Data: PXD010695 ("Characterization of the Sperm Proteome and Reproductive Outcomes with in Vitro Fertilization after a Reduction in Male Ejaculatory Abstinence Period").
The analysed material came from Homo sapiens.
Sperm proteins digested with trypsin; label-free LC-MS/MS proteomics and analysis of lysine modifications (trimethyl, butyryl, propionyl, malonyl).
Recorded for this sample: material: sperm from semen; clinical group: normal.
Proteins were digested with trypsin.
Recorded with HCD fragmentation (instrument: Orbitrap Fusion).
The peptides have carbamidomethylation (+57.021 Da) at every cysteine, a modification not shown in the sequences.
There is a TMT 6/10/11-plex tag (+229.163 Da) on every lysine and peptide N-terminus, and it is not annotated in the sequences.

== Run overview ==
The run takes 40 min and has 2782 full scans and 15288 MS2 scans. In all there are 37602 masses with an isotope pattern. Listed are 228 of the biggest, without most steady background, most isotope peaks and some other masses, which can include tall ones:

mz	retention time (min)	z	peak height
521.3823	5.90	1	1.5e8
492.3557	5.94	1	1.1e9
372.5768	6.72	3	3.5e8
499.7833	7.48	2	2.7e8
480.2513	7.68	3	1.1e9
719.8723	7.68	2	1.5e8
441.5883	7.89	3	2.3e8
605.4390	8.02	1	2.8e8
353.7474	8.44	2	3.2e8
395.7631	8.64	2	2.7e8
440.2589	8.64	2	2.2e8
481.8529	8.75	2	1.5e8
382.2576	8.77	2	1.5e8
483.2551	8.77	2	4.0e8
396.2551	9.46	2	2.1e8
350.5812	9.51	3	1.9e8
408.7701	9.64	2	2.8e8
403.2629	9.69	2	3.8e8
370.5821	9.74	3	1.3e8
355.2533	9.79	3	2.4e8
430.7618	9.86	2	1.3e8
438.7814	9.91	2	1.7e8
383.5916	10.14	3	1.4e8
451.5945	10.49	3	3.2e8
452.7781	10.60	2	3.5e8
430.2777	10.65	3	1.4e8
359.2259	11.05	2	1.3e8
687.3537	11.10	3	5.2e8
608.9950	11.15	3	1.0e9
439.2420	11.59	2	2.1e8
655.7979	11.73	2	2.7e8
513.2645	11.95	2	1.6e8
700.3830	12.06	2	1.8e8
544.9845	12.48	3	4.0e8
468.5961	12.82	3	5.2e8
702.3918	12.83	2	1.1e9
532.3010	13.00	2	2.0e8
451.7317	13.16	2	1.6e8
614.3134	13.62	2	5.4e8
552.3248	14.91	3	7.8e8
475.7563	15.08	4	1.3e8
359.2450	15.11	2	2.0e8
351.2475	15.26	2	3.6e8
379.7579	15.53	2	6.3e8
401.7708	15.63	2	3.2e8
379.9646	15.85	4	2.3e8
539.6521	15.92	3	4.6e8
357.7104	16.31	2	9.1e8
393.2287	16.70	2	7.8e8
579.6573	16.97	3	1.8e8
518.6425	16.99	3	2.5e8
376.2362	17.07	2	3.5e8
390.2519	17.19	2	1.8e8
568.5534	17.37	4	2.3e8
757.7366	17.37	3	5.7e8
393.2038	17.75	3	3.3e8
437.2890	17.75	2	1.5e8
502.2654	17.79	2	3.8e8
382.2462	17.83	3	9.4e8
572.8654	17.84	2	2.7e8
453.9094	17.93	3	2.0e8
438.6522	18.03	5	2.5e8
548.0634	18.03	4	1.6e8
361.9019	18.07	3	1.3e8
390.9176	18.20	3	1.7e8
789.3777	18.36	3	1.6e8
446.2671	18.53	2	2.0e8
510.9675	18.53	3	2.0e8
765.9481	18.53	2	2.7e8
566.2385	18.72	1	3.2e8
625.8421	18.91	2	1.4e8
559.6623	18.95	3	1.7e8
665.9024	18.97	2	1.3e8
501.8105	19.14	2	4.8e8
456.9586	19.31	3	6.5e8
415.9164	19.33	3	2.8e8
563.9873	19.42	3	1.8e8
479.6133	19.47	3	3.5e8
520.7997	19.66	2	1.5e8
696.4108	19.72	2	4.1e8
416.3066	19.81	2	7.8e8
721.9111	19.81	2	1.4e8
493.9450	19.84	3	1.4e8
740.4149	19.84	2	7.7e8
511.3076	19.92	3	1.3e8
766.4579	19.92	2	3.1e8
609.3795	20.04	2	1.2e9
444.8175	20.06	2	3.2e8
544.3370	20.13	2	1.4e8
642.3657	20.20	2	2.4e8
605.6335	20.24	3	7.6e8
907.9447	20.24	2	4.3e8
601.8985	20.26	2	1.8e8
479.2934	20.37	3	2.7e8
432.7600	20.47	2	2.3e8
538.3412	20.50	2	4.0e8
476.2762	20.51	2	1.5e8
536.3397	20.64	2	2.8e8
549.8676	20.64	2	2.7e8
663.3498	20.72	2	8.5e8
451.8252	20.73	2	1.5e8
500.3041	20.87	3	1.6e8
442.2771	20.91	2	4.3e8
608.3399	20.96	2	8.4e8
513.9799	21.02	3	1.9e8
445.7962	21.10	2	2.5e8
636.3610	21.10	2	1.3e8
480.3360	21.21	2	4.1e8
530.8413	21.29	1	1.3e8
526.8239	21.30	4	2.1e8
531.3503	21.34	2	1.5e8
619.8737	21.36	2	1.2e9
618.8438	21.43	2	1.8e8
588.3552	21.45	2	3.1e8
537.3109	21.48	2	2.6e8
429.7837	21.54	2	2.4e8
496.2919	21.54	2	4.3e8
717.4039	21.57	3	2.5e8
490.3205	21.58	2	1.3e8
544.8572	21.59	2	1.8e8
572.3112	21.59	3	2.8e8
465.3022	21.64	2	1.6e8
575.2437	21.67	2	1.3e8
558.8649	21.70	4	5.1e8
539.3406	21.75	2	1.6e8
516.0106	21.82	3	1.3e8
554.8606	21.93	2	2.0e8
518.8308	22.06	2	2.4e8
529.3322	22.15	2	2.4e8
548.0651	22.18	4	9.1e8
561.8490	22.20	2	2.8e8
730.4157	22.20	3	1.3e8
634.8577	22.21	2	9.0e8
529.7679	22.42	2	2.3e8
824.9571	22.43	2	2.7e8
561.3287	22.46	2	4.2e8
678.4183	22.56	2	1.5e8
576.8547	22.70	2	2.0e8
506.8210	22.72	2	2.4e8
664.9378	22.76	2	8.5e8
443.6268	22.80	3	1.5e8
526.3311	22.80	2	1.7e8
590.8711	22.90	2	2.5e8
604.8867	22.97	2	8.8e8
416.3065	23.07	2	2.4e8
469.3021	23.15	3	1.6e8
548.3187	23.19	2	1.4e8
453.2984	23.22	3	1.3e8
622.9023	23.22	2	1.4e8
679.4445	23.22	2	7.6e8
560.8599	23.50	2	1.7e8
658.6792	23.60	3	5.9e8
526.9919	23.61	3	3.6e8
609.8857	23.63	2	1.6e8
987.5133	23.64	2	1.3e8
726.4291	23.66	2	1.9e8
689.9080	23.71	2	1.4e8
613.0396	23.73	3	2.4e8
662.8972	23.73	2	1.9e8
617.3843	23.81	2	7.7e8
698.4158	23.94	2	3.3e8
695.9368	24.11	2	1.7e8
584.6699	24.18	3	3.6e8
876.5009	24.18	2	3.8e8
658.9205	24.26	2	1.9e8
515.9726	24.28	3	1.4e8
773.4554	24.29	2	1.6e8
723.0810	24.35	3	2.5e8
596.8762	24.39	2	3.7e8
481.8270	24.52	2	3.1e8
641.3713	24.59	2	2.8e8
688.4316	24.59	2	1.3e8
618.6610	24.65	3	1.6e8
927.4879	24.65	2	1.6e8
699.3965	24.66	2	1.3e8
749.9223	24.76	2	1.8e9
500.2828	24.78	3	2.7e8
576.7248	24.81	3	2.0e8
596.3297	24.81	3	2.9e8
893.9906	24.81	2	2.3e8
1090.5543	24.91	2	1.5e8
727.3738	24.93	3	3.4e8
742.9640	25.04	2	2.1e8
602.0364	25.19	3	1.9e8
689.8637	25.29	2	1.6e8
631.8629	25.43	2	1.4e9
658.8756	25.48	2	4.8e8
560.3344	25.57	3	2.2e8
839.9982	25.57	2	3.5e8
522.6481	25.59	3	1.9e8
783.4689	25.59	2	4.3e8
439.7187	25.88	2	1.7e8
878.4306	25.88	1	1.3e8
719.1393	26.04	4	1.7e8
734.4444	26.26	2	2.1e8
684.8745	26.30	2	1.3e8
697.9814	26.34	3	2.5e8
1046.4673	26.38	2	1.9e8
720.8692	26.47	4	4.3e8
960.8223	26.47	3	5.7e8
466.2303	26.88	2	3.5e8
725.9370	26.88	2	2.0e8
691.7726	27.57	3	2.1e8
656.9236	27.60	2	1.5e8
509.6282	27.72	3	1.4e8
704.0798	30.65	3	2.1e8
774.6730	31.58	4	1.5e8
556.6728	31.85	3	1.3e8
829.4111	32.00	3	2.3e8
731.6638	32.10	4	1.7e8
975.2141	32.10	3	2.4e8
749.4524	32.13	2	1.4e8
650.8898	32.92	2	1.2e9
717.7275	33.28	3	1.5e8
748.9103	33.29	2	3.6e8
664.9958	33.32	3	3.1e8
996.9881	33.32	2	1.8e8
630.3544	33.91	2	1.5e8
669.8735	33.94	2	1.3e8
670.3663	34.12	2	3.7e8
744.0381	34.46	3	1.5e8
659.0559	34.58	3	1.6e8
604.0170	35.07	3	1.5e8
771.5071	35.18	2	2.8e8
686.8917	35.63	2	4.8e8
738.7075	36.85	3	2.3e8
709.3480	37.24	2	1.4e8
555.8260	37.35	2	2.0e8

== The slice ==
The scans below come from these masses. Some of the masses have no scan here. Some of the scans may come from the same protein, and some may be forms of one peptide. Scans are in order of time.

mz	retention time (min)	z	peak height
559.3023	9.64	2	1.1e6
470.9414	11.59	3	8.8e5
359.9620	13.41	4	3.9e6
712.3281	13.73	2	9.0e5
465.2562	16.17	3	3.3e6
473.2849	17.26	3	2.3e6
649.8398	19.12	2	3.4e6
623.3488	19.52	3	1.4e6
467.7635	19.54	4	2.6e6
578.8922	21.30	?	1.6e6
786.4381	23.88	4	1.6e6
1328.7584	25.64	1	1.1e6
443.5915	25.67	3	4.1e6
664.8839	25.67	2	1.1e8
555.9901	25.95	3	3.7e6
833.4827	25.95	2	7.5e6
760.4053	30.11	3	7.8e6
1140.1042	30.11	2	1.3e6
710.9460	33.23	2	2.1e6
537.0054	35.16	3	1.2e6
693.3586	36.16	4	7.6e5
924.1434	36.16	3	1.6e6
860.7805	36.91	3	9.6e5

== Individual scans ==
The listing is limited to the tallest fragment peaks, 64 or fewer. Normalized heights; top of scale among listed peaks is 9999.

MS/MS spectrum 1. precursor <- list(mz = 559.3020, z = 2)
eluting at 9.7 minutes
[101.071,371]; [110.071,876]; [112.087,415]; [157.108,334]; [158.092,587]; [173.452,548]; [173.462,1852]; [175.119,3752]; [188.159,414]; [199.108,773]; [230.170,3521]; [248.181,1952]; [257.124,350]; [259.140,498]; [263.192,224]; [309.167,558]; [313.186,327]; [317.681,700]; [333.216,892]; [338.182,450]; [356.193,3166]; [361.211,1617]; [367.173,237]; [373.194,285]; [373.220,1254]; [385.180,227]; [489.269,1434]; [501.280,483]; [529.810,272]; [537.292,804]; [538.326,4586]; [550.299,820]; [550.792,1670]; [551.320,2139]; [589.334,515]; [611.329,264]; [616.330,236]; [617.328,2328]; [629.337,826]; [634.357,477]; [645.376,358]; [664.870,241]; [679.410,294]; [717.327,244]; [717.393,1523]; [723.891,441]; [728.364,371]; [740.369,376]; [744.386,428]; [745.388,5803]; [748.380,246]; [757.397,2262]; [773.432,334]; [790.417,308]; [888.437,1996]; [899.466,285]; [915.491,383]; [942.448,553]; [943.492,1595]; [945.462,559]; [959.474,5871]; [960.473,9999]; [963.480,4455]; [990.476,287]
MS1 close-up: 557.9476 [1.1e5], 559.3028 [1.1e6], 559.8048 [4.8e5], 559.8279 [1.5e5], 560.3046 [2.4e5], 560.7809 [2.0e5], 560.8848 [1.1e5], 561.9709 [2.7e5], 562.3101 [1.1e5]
Peak assignments: 175.119 -> y1, 373.220 -> y3, 501.280 -> y4, 629.337 -> y5, 757.397 -> y6, 361.211 -> b1, 489.269 -> b2, 617.328 -> b3, 745.388 -> b4, 943.492 -> b6, 157.108 -> y1-H2O, 158.092 -> y1-NH3, 259.140 -> y2-NH3, 356.193 -> y3-NH3, 611.329 -> y5-H2O, 740.369 -> y6-NH3, 728.364 -> b4-NH3, 333.216 -> a1, 589.334 -> a3, 717.393 -> a4, 915.491 -> a6, 550.299 -> prec-H2O^2, 550.792 -> prec-NH3^2, 101.071 -> immonium Q, 112.087 -> immonium R-NH3, 230.170 -> cleaved tag
Likeliest peptide: MQQQPTR - 99%

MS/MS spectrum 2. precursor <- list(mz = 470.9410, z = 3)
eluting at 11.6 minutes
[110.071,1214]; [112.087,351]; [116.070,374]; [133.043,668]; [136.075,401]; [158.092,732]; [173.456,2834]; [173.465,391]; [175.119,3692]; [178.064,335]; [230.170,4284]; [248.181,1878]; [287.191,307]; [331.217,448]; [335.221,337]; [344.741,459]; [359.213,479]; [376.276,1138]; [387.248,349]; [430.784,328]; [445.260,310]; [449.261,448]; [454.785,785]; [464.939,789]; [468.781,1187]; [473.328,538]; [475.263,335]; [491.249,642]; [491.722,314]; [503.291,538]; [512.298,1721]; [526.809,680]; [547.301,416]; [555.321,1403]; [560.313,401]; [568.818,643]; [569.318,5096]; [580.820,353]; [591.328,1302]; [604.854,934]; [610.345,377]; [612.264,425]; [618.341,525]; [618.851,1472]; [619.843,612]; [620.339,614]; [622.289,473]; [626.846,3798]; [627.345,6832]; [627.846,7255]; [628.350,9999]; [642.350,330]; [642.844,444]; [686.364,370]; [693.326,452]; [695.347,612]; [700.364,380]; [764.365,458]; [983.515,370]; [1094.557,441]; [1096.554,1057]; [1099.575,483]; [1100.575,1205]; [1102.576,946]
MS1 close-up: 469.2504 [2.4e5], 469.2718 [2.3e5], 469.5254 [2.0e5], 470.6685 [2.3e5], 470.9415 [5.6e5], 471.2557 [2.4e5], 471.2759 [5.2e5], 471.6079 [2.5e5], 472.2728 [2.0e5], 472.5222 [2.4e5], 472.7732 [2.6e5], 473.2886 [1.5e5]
Peak assignments: 175.119 -> y1, 475.263 -> y4, 695.347 -> y6, 526.809 -> y7^2, 359.213 -> b1, 387.248 -> b3^2, 468.781 -> b4^2, 512.298 -> b5^2, 569.318 -> b6^2, 618.851 -> b7^2, 158.092 -> y1-NH3, 503.291 -> b5-H2O^2, 560.313 -> b6-H2O^2, 610.345 -> b7-NH3^2, 331.217 -> a1, 464.939 -> prec-H2O^3, 112.087 -> immonium R-NH3, 136.075 -> immonium Y, 230.170 -> cleaved tag
Likeliest peptide: EKGYSNVR - 99%

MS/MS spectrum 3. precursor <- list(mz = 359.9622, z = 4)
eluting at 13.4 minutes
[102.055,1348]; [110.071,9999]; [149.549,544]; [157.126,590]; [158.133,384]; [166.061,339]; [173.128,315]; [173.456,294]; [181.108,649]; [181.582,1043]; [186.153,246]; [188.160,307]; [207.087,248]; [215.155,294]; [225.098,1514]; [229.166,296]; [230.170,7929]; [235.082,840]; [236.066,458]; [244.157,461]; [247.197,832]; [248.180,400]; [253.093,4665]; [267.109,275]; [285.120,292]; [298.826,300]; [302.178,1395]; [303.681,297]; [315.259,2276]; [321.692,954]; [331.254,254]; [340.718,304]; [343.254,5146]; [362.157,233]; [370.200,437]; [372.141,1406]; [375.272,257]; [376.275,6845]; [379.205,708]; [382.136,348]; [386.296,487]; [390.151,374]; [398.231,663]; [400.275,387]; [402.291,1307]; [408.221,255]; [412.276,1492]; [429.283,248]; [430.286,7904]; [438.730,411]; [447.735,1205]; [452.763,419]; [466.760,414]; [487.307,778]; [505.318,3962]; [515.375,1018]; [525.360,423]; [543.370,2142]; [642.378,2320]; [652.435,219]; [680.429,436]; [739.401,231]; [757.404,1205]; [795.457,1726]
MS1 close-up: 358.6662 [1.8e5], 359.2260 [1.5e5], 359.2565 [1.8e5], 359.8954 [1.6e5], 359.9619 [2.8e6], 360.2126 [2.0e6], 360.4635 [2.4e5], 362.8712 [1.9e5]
Peak assignments: 376.275 -> y1, 505.318 -> y2, 642.378 -> y3, 321.692 -> y3^2, 757.404 -> y4, 379.205 -> y4^2, 447.735 -> y5^2, 298.826 -> y5^3, 343.254 -> b1, 430.286 -> b2, 543.370 -> b3, 680.429 -> b4, 340.718 -> b4^2, 795.457 -> b5, 398.231 -> b5^2, 466.760 -> b6^2, 487.307 -> y2-H2O, 244.157 -> y2-H2O^2, 370.200 -> y4-H2O^2, 438.730 -> y5-H2O^2, 412.276 -> b2-H2O, 525.360 -> b3-H2O, 315.259 -> a1, 402.291 -> a2, 515.375 -> a3, 652.435 -> a4, 225.098 -> int HD-CO, 253.093 -> int HD, 267.109 -> int HE, 382.136 -> int DHE, 390.151 -> int HDH, 102.055 -> immonium E, 110.071 -> immonium H, 230.170 -> cleaved tag
Likeliest peptide: ISIHDHEK - 99%

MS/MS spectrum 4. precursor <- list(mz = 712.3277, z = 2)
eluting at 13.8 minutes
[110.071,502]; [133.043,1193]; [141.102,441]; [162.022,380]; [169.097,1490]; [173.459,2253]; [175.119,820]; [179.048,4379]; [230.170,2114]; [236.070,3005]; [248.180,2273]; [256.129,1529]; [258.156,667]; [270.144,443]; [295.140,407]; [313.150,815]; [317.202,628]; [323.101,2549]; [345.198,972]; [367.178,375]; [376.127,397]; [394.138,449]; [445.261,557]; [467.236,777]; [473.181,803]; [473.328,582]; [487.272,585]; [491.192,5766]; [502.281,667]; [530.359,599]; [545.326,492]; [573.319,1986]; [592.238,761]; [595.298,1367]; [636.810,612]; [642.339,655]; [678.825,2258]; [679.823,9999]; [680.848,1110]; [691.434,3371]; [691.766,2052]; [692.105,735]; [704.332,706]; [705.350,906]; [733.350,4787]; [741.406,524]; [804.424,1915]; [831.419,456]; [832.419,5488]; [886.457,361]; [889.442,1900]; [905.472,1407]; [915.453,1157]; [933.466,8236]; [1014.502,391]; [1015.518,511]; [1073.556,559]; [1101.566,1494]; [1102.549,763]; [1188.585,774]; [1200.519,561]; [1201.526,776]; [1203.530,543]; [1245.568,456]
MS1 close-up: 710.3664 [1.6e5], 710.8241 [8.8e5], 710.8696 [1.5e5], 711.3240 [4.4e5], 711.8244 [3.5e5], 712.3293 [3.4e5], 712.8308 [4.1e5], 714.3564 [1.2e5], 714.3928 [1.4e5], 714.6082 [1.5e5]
Peak assignments: 179.048 -> y1, 236.070 -> y2, 323.101 -> y3, 394.138 -> y4, 491.192 -> y5, 592.238 -> y6, 317.202 -> b1, 445.261 -> b2, 502.281 -> b3, 573.319 -> b4, 733.350 -> b5, 832.419 -> b6, 933.466 -> b7, 1188.585 -> b10, 376.127 -> y4-H2O, 473.181 -> y5-H2O, 915.453 -> b7-H2O, 545.326 -> a4, 705.350 -> a5, 804.424 -> a6, 905.472 -> a7, 141.102 -> int PA-CO, 169.097 -> int PA, 256.129 -> int PAS, 270.144 -> int TPA, 313.150 -> int PASG, 133.043 -> immonium C(cam), 230.170 -> cleaved tag
Likeliest peptide: SQGACVTPASGC - 99%

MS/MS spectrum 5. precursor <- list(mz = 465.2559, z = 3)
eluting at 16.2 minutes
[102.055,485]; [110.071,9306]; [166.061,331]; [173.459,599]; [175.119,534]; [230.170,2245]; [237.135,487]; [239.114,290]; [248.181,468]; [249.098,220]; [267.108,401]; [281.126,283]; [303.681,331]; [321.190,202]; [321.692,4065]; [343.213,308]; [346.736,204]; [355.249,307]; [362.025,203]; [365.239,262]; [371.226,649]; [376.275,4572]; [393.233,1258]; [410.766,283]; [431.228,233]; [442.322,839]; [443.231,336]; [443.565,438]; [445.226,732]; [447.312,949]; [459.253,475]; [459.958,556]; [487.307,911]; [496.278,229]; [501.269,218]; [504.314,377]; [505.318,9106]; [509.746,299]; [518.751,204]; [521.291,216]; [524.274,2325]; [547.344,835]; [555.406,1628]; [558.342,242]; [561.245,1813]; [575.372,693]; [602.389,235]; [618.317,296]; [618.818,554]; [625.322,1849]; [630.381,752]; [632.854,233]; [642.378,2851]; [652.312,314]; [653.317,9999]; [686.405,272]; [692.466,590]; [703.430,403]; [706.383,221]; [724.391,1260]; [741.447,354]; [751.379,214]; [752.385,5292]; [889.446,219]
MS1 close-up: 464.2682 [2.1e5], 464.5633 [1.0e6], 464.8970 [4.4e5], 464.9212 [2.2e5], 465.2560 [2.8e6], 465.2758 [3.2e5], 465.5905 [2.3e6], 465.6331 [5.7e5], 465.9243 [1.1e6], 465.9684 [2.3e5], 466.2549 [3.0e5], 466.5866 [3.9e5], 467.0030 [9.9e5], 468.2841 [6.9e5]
Peak assignments: 376.275 -> y1, 505.318 -> y2, 642.378 -> y3, 321.692 -> y3^2, 741.447 -> y4, 371.226 -> y4^2, 501.269 -> y6^2, 393.233 -> b1, 524.274 -> b2, 653.317 -> b3, 752.385 -> b4, 889.446 -> b5, 445.226 -> b5^2, 509.746 -> b6^2, 487.307 -> y2-H2O, 365.239 -> a1, 496.278 -> a2, 625.322 -> a3, 724.391 -> a4, 459.253 -> prec-H2O^3, 237.135 -> int VH, 239.114 -> int HE-CO, 249.098 -> int HE-H2O, 267.108 -> int HE, 102.055 -> immonium E, 110.071 -> immonium H, 230.170 -> cleaved tag
Likeliest peptide: YMEVHEK - 99%

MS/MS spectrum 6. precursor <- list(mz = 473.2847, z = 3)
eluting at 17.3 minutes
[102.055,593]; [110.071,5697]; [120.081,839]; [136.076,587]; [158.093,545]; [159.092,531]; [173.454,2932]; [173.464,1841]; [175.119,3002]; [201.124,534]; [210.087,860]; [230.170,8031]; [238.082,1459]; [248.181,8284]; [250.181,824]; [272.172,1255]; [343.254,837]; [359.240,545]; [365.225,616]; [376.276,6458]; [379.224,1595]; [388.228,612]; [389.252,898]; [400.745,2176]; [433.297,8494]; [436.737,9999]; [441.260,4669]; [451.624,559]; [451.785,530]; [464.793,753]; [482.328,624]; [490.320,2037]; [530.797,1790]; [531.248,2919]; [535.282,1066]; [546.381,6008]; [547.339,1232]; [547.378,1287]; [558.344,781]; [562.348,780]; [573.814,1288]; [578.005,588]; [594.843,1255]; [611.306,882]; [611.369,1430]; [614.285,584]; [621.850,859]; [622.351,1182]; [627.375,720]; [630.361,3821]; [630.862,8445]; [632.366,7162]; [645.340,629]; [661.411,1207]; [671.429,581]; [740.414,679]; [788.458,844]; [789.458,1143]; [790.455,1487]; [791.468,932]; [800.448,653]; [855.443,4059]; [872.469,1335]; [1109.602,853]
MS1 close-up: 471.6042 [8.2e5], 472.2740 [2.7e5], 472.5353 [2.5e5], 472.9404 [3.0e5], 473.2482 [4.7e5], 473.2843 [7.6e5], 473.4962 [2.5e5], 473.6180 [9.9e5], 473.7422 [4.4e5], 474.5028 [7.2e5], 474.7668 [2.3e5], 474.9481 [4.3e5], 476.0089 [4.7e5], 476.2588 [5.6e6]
Peak assignments: 376.276 -> y1, 433.297 -> y2, 546.381 -> y3, 661.411 -> y4, 790.455 -> y5, 343.254 -> b1, 250.181 -> b2^2, 379.224 -> b4^2, 872.469 -> b5, 436.737 -> b5^2, 482.328 -> b2-NH3, 611.369 -> b3-NH3, 740.414 -> b4-NH3, 855.443 -> b5-NH3, 102.055 -> immonium E, 230.170 -> cleaved tag
Likeliest peptide: LREEDIGK - 99%

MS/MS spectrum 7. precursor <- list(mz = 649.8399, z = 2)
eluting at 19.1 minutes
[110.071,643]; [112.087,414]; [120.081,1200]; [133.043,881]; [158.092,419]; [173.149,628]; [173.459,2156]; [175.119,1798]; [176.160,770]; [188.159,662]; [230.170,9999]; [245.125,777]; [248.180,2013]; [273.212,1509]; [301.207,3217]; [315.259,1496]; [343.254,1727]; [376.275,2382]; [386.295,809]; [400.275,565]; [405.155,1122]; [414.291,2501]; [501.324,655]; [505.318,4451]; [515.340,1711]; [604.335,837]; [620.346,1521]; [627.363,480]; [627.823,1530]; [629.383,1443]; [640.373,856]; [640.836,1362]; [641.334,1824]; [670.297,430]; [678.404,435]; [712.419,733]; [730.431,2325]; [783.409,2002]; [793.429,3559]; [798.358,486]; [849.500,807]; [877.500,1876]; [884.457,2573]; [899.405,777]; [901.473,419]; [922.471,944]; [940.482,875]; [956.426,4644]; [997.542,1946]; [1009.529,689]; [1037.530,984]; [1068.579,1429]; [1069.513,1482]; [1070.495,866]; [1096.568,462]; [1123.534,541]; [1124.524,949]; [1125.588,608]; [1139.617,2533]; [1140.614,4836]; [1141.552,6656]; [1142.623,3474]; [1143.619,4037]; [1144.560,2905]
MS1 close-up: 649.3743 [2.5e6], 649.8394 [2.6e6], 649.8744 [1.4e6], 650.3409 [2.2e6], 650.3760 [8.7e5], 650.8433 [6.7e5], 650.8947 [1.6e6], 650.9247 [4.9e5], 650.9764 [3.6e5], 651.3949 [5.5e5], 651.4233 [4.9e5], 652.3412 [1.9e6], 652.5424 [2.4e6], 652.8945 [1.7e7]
Peak assignments: 175.119 -> y1, 670.297 -> y5, 798.358 -> y6, 899.405 -> y7, 956.426 -> y8, 343.254 -> b1, 400.275 -> b2, 501.324 -> b3, 629.383 -> b4, 730.431 -> b5, 877.500 -> b6, 1037.530 -> b7, 158.092 -> y1-NH3, 245.125 -> y2-NH3, 405.155 -> y3-NH3, 712.419 -> b5-H2O, 315.259 -> a1, 849.500 -> a6, 1009.529 -> a7, 640.836 -> prec-H2O^2, 641.334 -> prec-NH3^2, 112.087 -> immonium R-NH3, 120.081 -> immonium F, 133.043 -> immonium C(cam), 230.170 -> cleaved tag
Likeliest peptide: LGTQTFCSR - 99%
Probably co-isolated: ALTYDEK [z=2] - 376.275 -> y1, 414.291 -> b2, 505.318 -> y2, 515.340 -> b3, 620.346 -> y3, 678.404 -> b4, 783.409 -> y4, 793.429 -> b5, 884.457 -> y5, 922.471 -> b6, 997.542 -> y6

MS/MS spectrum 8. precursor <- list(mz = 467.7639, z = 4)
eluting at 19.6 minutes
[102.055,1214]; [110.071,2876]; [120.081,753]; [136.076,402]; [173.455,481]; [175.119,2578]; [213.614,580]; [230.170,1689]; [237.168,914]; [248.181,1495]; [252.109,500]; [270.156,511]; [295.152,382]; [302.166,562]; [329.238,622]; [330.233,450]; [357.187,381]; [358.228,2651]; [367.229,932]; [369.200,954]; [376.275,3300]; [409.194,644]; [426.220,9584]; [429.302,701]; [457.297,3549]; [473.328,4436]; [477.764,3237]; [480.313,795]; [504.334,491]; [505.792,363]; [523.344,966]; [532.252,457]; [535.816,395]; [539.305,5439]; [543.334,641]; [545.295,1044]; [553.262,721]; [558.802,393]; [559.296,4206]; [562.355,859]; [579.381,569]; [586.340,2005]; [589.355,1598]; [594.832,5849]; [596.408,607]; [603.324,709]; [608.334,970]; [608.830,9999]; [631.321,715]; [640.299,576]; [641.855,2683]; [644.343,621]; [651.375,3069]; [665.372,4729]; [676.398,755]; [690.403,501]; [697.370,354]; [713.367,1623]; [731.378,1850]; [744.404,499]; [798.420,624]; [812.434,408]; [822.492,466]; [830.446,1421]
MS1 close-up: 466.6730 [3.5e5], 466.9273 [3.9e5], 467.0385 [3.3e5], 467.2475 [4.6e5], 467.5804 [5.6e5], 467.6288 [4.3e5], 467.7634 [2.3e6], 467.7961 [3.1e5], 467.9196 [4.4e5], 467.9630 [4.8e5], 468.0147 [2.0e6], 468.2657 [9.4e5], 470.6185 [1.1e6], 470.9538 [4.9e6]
Peak assignments: 175.119 -> y1, 369.200 -> y3, 426.220 -> y4, 213.614 -> y4^2, 539.305 -> y5, 270.156 -> y5^2, 535.816 -> y9^2, 641.855 -> y11^2, 358.228 -> b2, 457.297 -> b3, 586.340 -> b4, 798.420 -> b6, 477.764 -> b7^2, 559.296 -> b8^2, 608.830 -> b9^2, 665.372 -> b10^2, 295.152 -> y2-NH3, 409.194 -> y4-NH3, 697.370 -> y12-H2O^2, 330.233 -> a2, 429.302 -> a3, 252.109 -> int GGH, 532.252 -> int PDRY, 631.321 -> int PDRYV, 744.404 -> int PDRYVI, 102.055 -> immonium E, 110.071 -> immonium H, 136.076 -> immonium Y, 230.170 -> cleaved tag
Likeliest peptide: GAVEPDRYVILGGHR - 99%

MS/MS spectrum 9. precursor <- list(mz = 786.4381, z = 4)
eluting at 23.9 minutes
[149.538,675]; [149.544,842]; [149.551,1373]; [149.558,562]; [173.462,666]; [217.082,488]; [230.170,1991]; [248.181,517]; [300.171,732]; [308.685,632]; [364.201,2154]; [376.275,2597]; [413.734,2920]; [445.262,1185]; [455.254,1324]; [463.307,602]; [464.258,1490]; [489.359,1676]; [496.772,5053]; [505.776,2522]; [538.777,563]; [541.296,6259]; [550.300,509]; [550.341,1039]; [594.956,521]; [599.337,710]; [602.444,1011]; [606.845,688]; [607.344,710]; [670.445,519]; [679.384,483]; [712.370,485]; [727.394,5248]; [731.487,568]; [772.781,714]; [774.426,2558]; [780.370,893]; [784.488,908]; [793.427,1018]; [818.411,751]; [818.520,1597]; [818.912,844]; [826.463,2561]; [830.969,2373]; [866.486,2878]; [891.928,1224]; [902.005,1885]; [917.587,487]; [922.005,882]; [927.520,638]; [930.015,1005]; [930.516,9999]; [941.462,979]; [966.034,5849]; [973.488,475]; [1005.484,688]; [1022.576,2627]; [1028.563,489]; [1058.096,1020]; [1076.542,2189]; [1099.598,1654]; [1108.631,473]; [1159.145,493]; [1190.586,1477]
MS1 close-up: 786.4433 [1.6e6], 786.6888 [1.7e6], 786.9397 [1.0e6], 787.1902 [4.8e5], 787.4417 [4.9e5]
Peak assignments: 376.275 -> y1, 463.307 -> y2, 550.341 -> y3, 679.384 -> y4, 793.427 -> y5, 1076.542 -> y8, 538.777 -> y8^2, 1190.586 -> y9, 774.426 -> y10^2, 830.969 -> y11^2, 866.486 -> y12^2, 902.005 -> y13^2, 930.516 -> y14^2, 966.034 -> y15^2, 1022.576 -> y16^2, 1058.096 -> y17^2, 1159.145 -> y19^2, 445.262 -> b3, 599.337 -> b5, 727.394 -> b6, 826.463 -> b7, 927.520 -> b8, 1028.563 -> b9, 1099.598 -> b10, 922.005 -> y14-NH3^2, 217.082 -> int ES, 230.170 -> cleaved tag
Likeliest peptide: SAGPGQVTTALAGAAIKNPGENESSK - 99%

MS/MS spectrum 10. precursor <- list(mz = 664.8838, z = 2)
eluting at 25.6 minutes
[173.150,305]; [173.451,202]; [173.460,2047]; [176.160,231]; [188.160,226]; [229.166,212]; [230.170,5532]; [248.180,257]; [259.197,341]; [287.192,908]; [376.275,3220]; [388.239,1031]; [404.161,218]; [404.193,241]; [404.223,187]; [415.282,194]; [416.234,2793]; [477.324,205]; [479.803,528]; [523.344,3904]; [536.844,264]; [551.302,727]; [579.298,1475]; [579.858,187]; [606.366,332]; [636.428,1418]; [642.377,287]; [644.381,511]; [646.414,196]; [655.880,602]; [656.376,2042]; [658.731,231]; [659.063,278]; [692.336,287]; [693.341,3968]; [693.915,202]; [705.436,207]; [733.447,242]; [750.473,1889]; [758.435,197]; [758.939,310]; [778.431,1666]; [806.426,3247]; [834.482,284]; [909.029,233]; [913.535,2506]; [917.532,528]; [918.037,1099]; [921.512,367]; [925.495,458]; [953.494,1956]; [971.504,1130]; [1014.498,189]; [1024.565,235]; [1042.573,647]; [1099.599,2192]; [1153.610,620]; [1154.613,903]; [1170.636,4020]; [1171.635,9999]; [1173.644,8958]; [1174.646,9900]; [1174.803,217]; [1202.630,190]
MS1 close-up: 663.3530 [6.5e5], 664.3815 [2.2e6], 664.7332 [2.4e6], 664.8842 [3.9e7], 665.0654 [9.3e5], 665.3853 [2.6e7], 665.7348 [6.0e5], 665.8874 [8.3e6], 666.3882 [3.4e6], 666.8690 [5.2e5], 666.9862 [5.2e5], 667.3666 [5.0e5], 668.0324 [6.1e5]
Peak assignments: 376.275 -> y1, 523.344 -> y2, 636.428 -> y3, 750.473 -> y4, 913.535 -> y5, 1042.573 -> y6, 287.192 -> b1, 416.234 -> b2, 579.298 -> b3, 693.341 -> b4, 806.426 -> b5, 953.494 -> b6, 733.447 -> y4-NH3, 1024.565 -> y6-H2O, 259.197 -> a1, 388.239 -> a2, 551.302 -> a3, 778.431 -> a5, 925.495 -> a6, 655.880 -> prec-H2O^2, 656.376 -> prec-NH3^2, 230.170 -> cleaved tag
Likeliest peptide: GEYNIFK - 99%
Probably co-isolated: LKEELSEVETK [z=3] - 477.324 -> y2, 606.366 -> y3, 705.436 -> y4, 834.482 -> y5, 921.512 -> y6

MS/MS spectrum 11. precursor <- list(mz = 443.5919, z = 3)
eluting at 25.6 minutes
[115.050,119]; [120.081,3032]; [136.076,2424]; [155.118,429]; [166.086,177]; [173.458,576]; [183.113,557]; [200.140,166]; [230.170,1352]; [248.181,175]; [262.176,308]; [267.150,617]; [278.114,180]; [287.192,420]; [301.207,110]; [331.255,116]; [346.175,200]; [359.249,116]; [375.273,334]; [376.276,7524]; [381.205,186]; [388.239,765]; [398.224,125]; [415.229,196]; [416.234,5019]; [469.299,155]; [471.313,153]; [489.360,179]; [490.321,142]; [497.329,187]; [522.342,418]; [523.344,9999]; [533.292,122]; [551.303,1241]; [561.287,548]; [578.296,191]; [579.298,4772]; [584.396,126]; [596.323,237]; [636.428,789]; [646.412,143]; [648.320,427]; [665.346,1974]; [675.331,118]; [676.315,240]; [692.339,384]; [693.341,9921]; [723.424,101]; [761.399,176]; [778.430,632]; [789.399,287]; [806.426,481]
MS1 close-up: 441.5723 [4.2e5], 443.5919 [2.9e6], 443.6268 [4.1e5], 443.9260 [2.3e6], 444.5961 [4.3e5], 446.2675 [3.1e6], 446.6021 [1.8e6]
Same neutral mass as scan 10, at another charge and at about the same time. Recurring here: that scan's b1, b2, b3, b4, b5, y1, y2 and y3.
Peak assignments: 376.276 -> y1, 523.344 -> y2, 262.176 -> y2^2, 636.428 -> y3, 287.192 -> b1, 416.234 -> b2, 579.298 -> b3, 693.341 -> b4, 806.426 -> b5, 359.249 -> y1-NH3, 398.224 -> b2-H2O, 561.287 -> b3-H2O, 675.331 -> b4-H2O, 676.315 -> b4-NH3, 789.399 -> b5-NH3, 388.239 -> a2, 551.303 -> a3, 665.346 -> a4, 778.430 -> a5, 278.114 -> int YN, 120.081 -> immonium F, 136.076 -> immonium Y, 230.170 -> cleaved tag
Likeliest peptide: GEYNIFK - 99%

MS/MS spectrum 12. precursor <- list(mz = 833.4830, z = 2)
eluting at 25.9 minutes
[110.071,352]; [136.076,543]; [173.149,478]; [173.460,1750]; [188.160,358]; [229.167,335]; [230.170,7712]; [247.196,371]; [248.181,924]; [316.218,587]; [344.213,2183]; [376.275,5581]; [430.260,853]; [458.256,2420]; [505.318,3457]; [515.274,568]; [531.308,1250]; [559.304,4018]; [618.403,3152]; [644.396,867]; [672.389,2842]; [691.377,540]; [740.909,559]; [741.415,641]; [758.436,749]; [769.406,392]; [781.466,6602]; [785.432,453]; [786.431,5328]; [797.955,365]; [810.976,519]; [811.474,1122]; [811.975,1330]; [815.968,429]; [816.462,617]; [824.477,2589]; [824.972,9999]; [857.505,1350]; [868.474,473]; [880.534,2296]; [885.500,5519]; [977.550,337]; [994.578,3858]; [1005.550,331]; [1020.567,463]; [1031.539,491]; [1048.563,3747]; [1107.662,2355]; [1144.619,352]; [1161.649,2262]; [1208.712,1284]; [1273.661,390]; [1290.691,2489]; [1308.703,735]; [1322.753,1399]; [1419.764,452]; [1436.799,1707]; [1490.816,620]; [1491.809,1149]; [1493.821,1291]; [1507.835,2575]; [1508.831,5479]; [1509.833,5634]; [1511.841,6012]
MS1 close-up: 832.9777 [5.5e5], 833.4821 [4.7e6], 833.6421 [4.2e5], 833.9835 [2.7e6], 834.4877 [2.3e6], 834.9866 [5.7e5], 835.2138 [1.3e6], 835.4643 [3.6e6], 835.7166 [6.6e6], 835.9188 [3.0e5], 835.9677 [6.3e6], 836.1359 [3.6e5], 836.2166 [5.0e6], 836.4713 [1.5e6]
Peak assignments: 376.275 -> y1, 505.318 -> y2, 618.403 -> y3, 781.466 -> y4, 880.534 -> y5, 994.578 -> y6, 1107.662 -> y7, 1208.712 -> y8, 1322.753 -> y9, 344.213 -> b1, 458.256 -> b2, 559.304 -> b3, 672.389 -> b4, 786.431 -> b5, 885.500 -> b6, 1048.563 -> b7, 1161.649 -> b8, 1290.691 -> b9, 977.550 -> y6-NH3, 769.406 -> b5-NH3, 868.474 -> b6-NH3, 1031.539 -> b7-NH3, 1144.619 -> b8-NH3, 1273.661 -> b9-NH3, 316.218 -> a1, 430.260 -> a2, 531.308 -> a3, 644.396 -> a4, 758.436 -> a5, 857.505 -> a6, 1020.567 -> a7, 824.477 -> prec-H2O^2, 824.972 -> prec-NH3^2, 136.076 -> immonium Y, 230.170 -> cleaved tag
Likeliest peptide: NNTLNVYLEK - 99%

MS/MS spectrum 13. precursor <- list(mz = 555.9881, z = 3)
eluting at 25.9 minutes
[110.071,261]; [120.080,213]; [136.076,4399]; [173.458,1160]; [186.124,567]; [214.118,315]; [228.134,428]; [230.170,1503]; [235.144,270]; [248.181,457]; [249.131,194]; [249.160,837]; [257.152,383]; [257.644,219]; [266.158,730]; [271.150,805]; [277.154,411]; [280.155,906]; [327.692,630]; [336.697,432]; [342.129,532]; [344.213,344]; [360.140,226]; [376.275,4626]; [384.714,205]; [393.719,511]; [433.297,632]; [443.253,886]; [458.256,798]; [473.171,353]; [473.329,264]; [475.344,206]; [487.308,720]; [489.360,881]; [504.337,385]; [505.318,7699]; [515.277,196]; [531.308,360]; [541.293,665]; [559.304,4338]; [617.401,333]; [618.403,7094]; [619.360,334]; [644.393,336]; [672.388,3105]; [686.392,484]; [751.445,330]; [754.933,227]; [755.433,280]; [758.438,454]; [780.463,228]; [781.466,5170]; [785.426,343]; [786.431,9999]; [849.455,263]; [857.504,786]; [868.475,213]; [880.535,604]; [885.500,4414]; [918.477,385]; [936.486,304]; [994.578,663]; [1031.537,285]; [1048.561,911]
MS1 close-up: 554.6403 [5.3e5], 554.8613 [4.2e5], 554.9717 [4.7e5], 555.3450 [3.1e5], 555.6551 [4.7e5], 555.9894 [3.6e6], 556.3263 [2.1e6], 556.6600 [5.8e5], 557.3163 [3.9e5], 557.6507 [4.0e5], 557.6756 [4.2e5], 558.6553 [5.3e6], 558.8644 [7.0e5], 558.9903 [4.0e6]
The same neutral mass as scan 12, in a different charge state and at about the same time. Recurring here: that scan's b6, b7, y1, y2, y3, y4, y5 and y6.
Peak assignments: 376.275 -> y1, 505.318 -> y2, 618.403 -> y3, 781.466 -> y4, 880.535 -> y5, 994.578 -> y6, 344.213 -> b1, 458.256 -> b2, 559.304 -> b3, 672.388 -> b4, 786.431 -> b5, 885.500 -> b6, 1048.561 -> b7, 487.308 -> y2-H2O, 541.293 -> b3-H2O, 868.475 -> b6-NH3, 1031.537 -> b7-NH3, 531.308 -> a3, 644.393 -> a4, 758.438 -> a5, 857.504 -> a6, 186.124 -> int NV-CO, 214.118 -> int NV, 228.134 -> int LN, 249.160 -> int YL-CO, 277.154 -> int YL, 136.076 -> immonium Y, 230.170 -> cleaved tag
Likeliest peptide: NNTLNVYLEK - 99%

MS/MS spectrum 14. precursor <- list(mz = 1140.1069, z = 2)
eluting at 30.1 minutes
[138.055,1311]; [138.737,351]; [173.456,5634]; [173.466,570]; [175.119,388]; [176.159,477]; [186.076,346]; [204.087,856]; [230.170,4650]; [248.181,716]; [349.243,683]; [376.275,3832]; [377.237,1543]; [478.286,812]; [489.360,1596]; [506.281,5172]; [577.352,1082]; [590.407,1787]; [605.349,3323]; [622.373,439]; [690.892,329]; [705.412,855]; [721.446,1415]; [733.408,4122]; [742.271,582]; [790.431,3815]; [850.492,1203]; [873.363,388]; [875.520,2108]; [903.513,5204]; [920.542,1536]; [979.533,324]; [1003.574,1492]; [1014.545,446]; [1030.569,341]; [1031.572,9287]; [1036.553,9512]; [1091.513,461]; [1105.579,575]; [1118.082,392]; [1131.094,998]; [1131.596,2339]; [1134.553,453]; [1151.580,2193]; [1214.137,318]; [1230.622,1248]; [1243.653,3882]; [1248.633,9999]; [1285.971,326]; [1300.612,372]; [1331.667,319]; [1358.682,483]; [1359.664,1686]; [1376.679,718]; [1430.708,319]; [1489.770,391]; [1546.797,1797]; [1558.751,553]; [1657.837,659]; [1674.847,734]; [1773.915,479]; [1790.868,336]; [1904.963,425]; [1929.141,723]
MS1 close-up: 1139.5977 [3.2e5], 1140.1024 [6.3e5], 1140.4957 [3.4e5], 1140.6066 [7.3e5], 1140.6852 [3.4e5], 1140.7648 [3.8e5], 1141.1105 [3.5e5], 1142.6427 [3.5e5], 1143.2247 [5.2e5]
Peak assignments: 376.275 -> y1, 489.360 -> y2, 590.407 -> y3, 721.446 -> y4, 850.492 -> y5, 979.533 -> y6, 1036.553 -> y7, 1151.580 -> y8, 1248.633 -> y9, 1376.679 -> y10, 1489.770 -> y11, 1546.797 -> y12, 1674.847 -> y13, 1773.915 -> y14, 377.237 -> b1, 506.281 -> b2, 605.349 -> b3, 733.408 -> b4, 790.431 -> b5, 903.513 -> b6, 1031.572 -> b7, 1243.653 -> b9, 1558.751 -> b12, 1134.553 -> y8-NH3, 1230.622 -> y9-H2O, 1358.682 -> y10-H2O, 1359.664 -> y10-NH3, 1657.837 -> y13-NH3, 1014.545 -> b7-NH3, 349.243 -> a1, 478.286 -> a2, 577.352 -> a3, 705.412 -> a4, 875.520 -> a6, 1003.574 -> a7, 1131.094 -> prec-H2O^2, 1131.596 -> prec-NH3^2, 230.170 -> cleaved tag
Likeliest peptide: FEVQGLQPN(+0.98)GEEMTLK - 99%

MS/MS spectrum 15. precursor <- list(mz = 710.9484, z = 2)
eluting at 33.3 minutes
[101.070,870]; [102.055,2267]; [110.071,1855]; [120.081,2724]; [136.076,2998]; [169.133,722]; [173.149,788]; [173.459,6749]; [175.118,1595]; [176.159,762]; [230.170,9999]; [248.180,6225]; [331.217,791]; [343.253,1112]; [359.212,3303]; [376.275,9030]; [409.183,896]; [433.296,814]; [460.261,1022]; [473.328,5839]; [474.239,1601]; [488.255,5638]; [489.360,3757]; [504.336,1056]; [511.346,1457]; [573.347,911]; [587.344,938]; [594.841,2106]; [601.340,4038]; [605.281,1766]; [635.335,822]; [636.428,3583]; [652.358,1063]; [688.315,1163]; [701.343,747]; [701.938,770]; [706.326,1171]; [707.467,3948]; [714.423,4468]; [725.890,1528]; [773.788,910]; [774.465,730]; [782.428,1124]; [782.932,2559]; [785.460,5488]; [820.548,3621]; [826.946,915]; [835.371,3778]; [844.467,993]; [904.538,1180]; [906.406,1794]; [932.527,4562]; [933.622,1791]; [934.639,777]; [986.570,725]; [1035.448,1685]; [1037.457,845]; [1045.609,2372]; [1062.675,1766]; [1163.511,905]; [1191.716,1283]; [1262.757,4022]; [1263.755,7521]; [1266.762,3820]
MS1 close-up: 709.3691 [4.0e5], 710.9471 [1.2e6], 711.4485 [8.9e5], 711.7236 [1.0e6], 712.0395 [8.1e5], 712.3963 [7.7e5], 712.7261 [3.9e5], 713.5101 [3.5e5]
Peak assignments: 376.275 -> y1, 489.360 -> y2, 636.428 -> y3, 707.467 -> y4, 820.548 -> y5, 1062.675 -> y7, 359.212 -> b1, 488.255 -> b2, 601.340 -> b3, 714.423 -> b4, 785.460 -> b5, 932.527 -> b6, 1045.609 -> b7, 331.217 -> a1, 460.261 -> a2, 573.347 -> a3, 904.538 -> a6, 701.938 -> prec-H2O^2, 102.055 -> immonium E, 120.081 -> immonium F, 230.170 -> cleaved tag
Likeliest peptide: EEILAFIK - 99%

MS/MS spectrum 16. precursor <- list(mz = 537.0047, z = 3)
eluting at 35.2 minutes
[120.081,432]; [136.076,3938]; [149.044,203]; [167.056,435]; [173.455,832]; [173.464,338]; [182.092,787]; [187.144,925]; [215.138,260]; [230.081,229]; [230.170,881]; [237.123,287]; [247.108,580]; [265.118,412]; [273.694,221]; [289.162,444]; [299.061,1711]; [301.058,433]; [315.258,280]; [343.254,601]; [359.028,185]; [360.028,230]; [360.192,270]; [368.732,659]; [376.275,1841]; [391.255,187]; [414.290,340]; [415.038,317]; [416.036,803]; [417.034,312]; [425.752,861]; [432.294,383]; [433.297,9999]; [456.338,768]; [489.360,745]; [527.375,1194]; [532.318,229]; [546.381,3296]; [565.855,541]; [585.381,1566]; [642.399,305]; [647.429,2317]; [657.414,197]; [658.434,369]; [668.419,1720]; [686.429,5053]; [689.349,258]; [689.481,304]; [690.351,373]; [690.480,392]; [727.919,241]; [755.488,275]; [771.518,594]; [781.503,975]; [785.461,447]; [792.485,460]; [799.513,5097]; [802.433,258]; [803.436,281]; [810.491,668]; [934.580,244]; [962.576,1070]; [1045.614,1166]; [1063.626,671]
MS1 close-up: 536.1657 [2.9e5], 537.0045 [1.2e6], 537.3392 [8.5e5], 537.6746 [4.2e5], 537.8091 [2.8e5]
Peak assignments: 376.275 -> y1, 433.297 -> y2, 546.381 -> y3, 273.694 -> y3^2, 647.429 -> y4, 810.491 -> y5, 343.254 -> b1, 456.338 -> b2, 585.381 -> b3, 686.429 -> b4, 799.513 -> b5, 962.576 -> b6, 1063.626 -> b7, 792.485 -> y5-H2O, 668.419 -> b4-H2O, 781.503 -> b5-H2O, 1045.614 -> b7-H2O, 315.258 -> a1, 658.434 -> a4, 771.518 -> a5, 934.580 -> a6, 187.144 -> int TL-CO, 215.138 -> int TL, 237.123 -> int YT-CO, 247.108 -> int YT-H2O, 265.118 -> int YT, 136.076 -> immonium Y, 230.170 -> cleaved tag
Likeliest peptide: ILETLYTLGK - 99%

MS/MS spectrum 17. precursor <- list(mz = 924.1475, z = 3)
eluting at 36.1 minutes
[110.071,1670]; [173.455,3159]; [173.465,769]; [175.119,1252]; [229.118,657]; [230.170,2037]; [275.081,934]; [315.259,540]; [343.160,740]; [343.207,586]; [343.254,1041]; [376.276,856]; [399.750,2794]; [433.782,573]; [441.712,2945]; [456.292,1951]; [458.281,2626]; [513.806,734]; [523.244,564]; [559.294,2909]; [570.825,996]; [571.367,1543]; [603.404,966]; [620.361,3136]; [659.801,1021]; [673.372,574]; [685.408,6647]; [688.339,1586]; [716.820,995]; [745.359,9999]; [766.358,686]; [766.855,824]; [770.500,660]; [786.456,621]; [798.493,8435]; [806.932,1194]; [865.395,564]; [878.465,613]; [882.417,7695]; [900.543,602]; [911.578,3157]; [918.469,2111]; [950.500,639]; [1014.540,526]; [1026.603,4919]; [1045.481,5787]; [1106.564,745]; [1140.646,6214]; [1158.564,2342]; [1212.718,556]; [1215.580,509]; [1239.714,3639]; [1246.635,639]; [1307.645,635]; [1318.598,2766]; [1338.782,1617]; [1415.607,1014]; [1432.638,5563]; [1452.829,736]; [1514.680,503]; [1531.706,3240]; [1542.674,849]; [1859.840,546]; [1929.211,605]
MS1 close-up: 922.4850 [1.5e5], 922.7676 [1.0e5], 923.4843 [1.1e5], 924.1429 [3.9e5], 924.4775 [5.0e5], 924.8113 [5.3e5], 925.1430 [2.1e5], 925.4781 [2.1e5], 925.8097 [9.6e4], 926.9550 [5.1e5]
Peak assignments: 175.119 -> y1, 559.294 -> y5, 688.339 -> y6, 745.359 -> y7, 882.417 -> y8, 441.712 -> y8^2, 1045.481 -> y9, 523.244 -> y9^2, 1158.564 -> y10, 1318.598 -> y11, 659.801 -> y11^2, 1432.638 -> y12, 716.820 -> y12^2, 1531.706 -> y13, 766.358 -> y13^2, 1859.840 -> y16, 343.254 -> b1, 458.281 -> b2, 571.367 -> b3, 685.408 -> b4, 798.493 -> b5, 911.578 -> b6, 1026.603 -> b7, 1140.646 -> b8, 1239.714 -> b9, 1338.782 -> b10, 1452.829 -> b11, 1106.564 -> b17^2, 865.395 -> y8-NH3, 1415.607 -> y12-NH3, 1514.680 -> y13-NH3, 315.259 -> a1, 770.500 -> a5, 918.469 -> prec-NH3^3, 229.118 -> int DI, 275.081 -> int NC, 343.160 -> int DIN, 110.071 -> immonium H, 230.170 -> cleaved tag, 766.855 -> y13^2 iso1
Likeliest peptide: LDINLLDNVVNCLYHGEGAQQR - 99%

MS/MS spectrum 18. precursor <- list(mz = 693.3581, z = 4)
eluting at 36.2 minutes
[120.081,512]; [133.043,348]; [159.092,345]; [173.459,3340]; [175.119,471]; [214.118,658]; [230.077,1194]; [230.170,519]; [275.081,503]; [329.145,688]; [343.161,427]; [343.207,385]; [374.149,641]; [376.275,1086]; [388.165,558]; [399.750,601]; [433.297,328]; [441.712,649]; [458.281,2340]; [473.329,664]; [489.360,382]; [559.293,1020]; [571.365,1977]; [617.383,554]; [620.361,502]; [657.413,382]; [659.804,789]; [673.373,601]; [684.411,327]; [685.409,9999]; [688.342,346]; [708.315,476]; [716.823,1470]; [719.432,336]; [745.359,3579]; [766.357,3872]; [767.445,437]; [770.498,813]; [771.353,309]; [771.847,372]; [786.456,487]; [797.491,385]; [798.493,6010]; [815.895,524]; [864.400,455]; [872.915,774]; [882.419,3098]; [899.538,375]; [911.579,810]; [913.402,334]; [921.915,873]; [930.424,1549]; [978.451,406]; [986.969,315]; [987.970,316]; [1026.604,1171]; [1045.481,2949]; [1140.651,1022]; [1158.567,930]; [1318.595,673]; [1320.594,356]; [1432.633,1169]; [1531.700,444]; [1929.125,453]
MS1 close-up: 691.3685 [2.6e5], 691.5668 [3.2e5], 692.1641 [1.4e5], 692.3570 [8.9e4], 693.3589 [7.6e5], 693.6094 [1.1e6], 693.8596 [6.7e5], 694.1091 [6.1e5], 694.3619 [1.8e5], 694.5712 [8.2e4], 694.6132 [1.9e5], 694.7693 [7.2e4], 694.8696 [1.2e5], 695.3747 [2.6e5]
The same neutral mass as scan 17, at another charge and at about the same time. Shared peaks include that scan's y9, y10, y11, y11^2, y12, y12^2, y13 and y13^2.
Peak assignments: 175.119 -> y1, 559.293 -> y5, 688.342 -> y6, 745.359 -> y7, 882.419 -> y8, 441.712 -> y8^2, 1045.481 -> y9, 1158.567 -> y10, 1318.595 -> y11, 659.804 -> y11^2, 1432.633 -> y12, 716.823 -> y12^2, 1531.700 -> y13, 766.357 -> y13^2, 815.895 -> y14^2, 872.915 -> y15^2, 930.424 -> y16^2, 986.969 -> y17^2, 458.281 -> b2, 571.365 -> b3, 685.409 -> b4, 798.493 -> b5, 911.579 -> b6, 1026.604 -> b7, 1140.651 -> b8, 864.400 -> y8-H2O, 708.315 -> y12-NH3^2, 921.915 -> y16-NH3^2, 978.451 -> y17-NH3^2, 657.413 -> a4, 770.498 -> a5, 214.118 -> int NV, 230.077 -> int DN, 275.081 -> int NC, 329.145 -> int DNV, 343.161 -> int DIN, 374.149 -> int VNC, 388.165 -> int NCL, 133.043 -> immonium C(cam), 230.170 -> cleaved tag
Likeliest peptide: LDINLLDNVVNCLYHGEGAQQR - 99%

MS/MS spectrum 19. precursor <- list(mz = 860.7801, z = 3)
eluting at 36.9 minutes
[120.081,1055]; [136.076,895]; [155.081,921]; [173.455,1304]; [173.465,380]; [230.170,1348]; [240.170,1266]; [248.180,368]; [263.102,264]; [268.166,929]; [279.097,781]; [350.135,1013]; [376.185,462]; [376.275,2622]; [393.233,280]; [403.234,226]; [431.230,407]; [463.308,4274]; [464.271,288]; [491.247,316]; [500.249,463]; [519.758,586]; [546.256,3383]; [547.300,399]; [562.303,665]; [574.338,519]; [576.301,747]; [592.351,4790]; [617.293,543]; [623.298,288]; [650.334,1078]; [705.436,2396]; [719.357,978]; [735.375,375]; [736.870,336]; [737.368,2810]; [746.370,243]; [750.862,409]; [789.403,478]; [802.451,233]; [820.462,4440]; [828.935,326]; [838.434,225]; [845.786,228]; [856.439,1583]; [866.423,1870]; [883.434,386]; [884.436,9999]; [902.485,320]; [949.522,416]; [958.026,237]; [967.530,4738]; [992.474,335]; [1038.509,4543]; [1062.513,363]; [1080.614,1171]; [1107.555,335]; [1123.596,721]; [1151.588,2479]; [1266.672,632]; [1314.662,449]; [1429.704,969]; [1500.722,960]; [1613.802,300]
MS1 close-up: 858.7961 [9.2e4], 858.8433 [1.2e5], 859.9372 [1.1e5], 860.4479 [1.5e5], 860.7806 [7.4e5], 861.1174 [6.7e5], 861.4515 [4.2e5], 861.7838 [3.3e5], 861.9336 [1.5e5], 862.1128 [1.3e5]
Peak assignments: 376.275 -> y1, 463.308 -> y2, 592.351 -> y3, 705.436 -> y4, 820.462 -> y5, 967.530 -> y6, 1080.614 -> y7, 1266.672 -> y9, 393.233 -> b1, 464.271 -> b2, 650.334 -> b4, 737.368 -> b5, 884.436 -> b6, 1038.509 -> b8, 1151.588 -> b9, 1314.662 -> b10, 1500.722 -> b12, 1613.802 -> b13, 574.338 -> y3-H2O, 802.451 -> y5-H2O, 949.522 -> y6-H2O, 719.357 -> b5-H2O, 866.423 -> b6-H2O, 856.439 -> a6, 1123.596 -> a9, 155.081 -> int PG, 263.102 -> int FD, 268.166 -> int PGI, 279.097 -> int YD, 350.135 -> int YDA, 376.185 -> int LFD, 431.230 -> int PGIY, 546.256 -> int PGIYD, 617.293 -> int PGIYDA, 120.081 -> immonium F, 136.076 -> immonium Y, 230.170 -> cleaved tag
Likeliest peptide: YAGESFPGIYDALFDIESK - 99%

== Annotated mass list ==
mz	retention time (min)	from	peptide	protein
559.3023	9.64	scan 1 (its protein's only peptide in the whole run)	MQQQPTR	ABCF3 (rests on one peptide)
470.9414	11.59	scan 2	EKGYSNVR	GARIN3
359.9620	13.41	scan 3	ISIHDHEK	GARIN3
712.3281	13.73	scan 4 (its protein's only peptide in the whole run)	SQGACVTPASGC	GTPBP1 (rests on one peptide)
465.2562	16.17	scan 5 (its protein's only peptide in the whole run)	YMEVHEK	PTPN23 (rests on one peptide)
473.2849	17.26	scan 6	LREEDIGK	UBA1
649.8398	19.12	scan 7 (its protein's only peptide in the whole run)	LGTQTFCSR	ESYT1 (rests on one peptide)
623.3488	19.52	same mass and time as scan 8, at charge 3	GAVEPDRYVILGGHR	FOLH1 (or a close relative)
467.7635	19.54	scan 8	GAVEPDRYVILGGHR	FOLH1 (or a close relative)
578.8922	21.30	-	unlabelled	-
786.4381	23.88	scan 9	SAGPGQVTTALAGAAIKNPGENESSK	GARIN3
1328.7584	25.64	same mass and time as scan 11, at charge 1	GEYNIFK	GARIN3
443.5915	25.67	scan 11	GEYNIFK	GARIN3
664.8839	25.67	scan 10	GEYNIFK	GARIN3
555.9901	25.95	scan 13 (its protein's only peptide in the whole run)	NNTLNVYLEK	PIERCE1 (rests on one peptide)
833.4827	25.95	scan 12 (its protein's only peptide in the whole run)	NNTLNVYLEK	PIERCE1 (rests on one peptide)
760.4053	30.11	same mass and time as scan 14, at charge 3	FEVQGLQPN(+0.98)GEEMTLK	UBA1
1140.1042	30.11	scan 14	FEVQGLQPN(+0.98)GEEMTLK	UBA1
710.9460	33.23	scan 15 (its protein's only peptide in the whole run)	EEILAFIK	RABGGTB (rests on one peptide)
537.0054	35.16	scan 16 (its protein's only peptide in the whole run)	ILETLYTLGK	FHIP2A (rests on one peptide)
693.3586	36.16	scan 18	LDINLLDNVVNCLYHGEGAQQR	XPO1
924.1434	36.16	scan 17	LDINLLDNVVNCLYHGEGAQQR	XPO1
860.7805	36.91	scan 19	YAGESFPGIYDALFDIESK	FOLH1 (or a close relative)

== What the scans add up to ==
- Scans 2, 3, 9, 10 and 11: 4 peptides of Golgi-associated RAB2 interactor protein 3 (GARIN3, Q8TC56). These scans cover residues 36-42, 130-137, 303-328 and 482-489 of its 605 residues.
- Scans 6 and 14: 2 peptides of Ubiquitin-like modifier-activating enzyme 1 (UBA1, P22314). These scans cover residues 118-125 and 958-973 of its 1058 residues.
- Scans 8 and 19: 2 peptides of Glutamate carboxypeptidase 2 (FOLH1, Q04609). These scans cover residues 364-378 and 700-718 of its 750 residues. Each could also come from a close relative.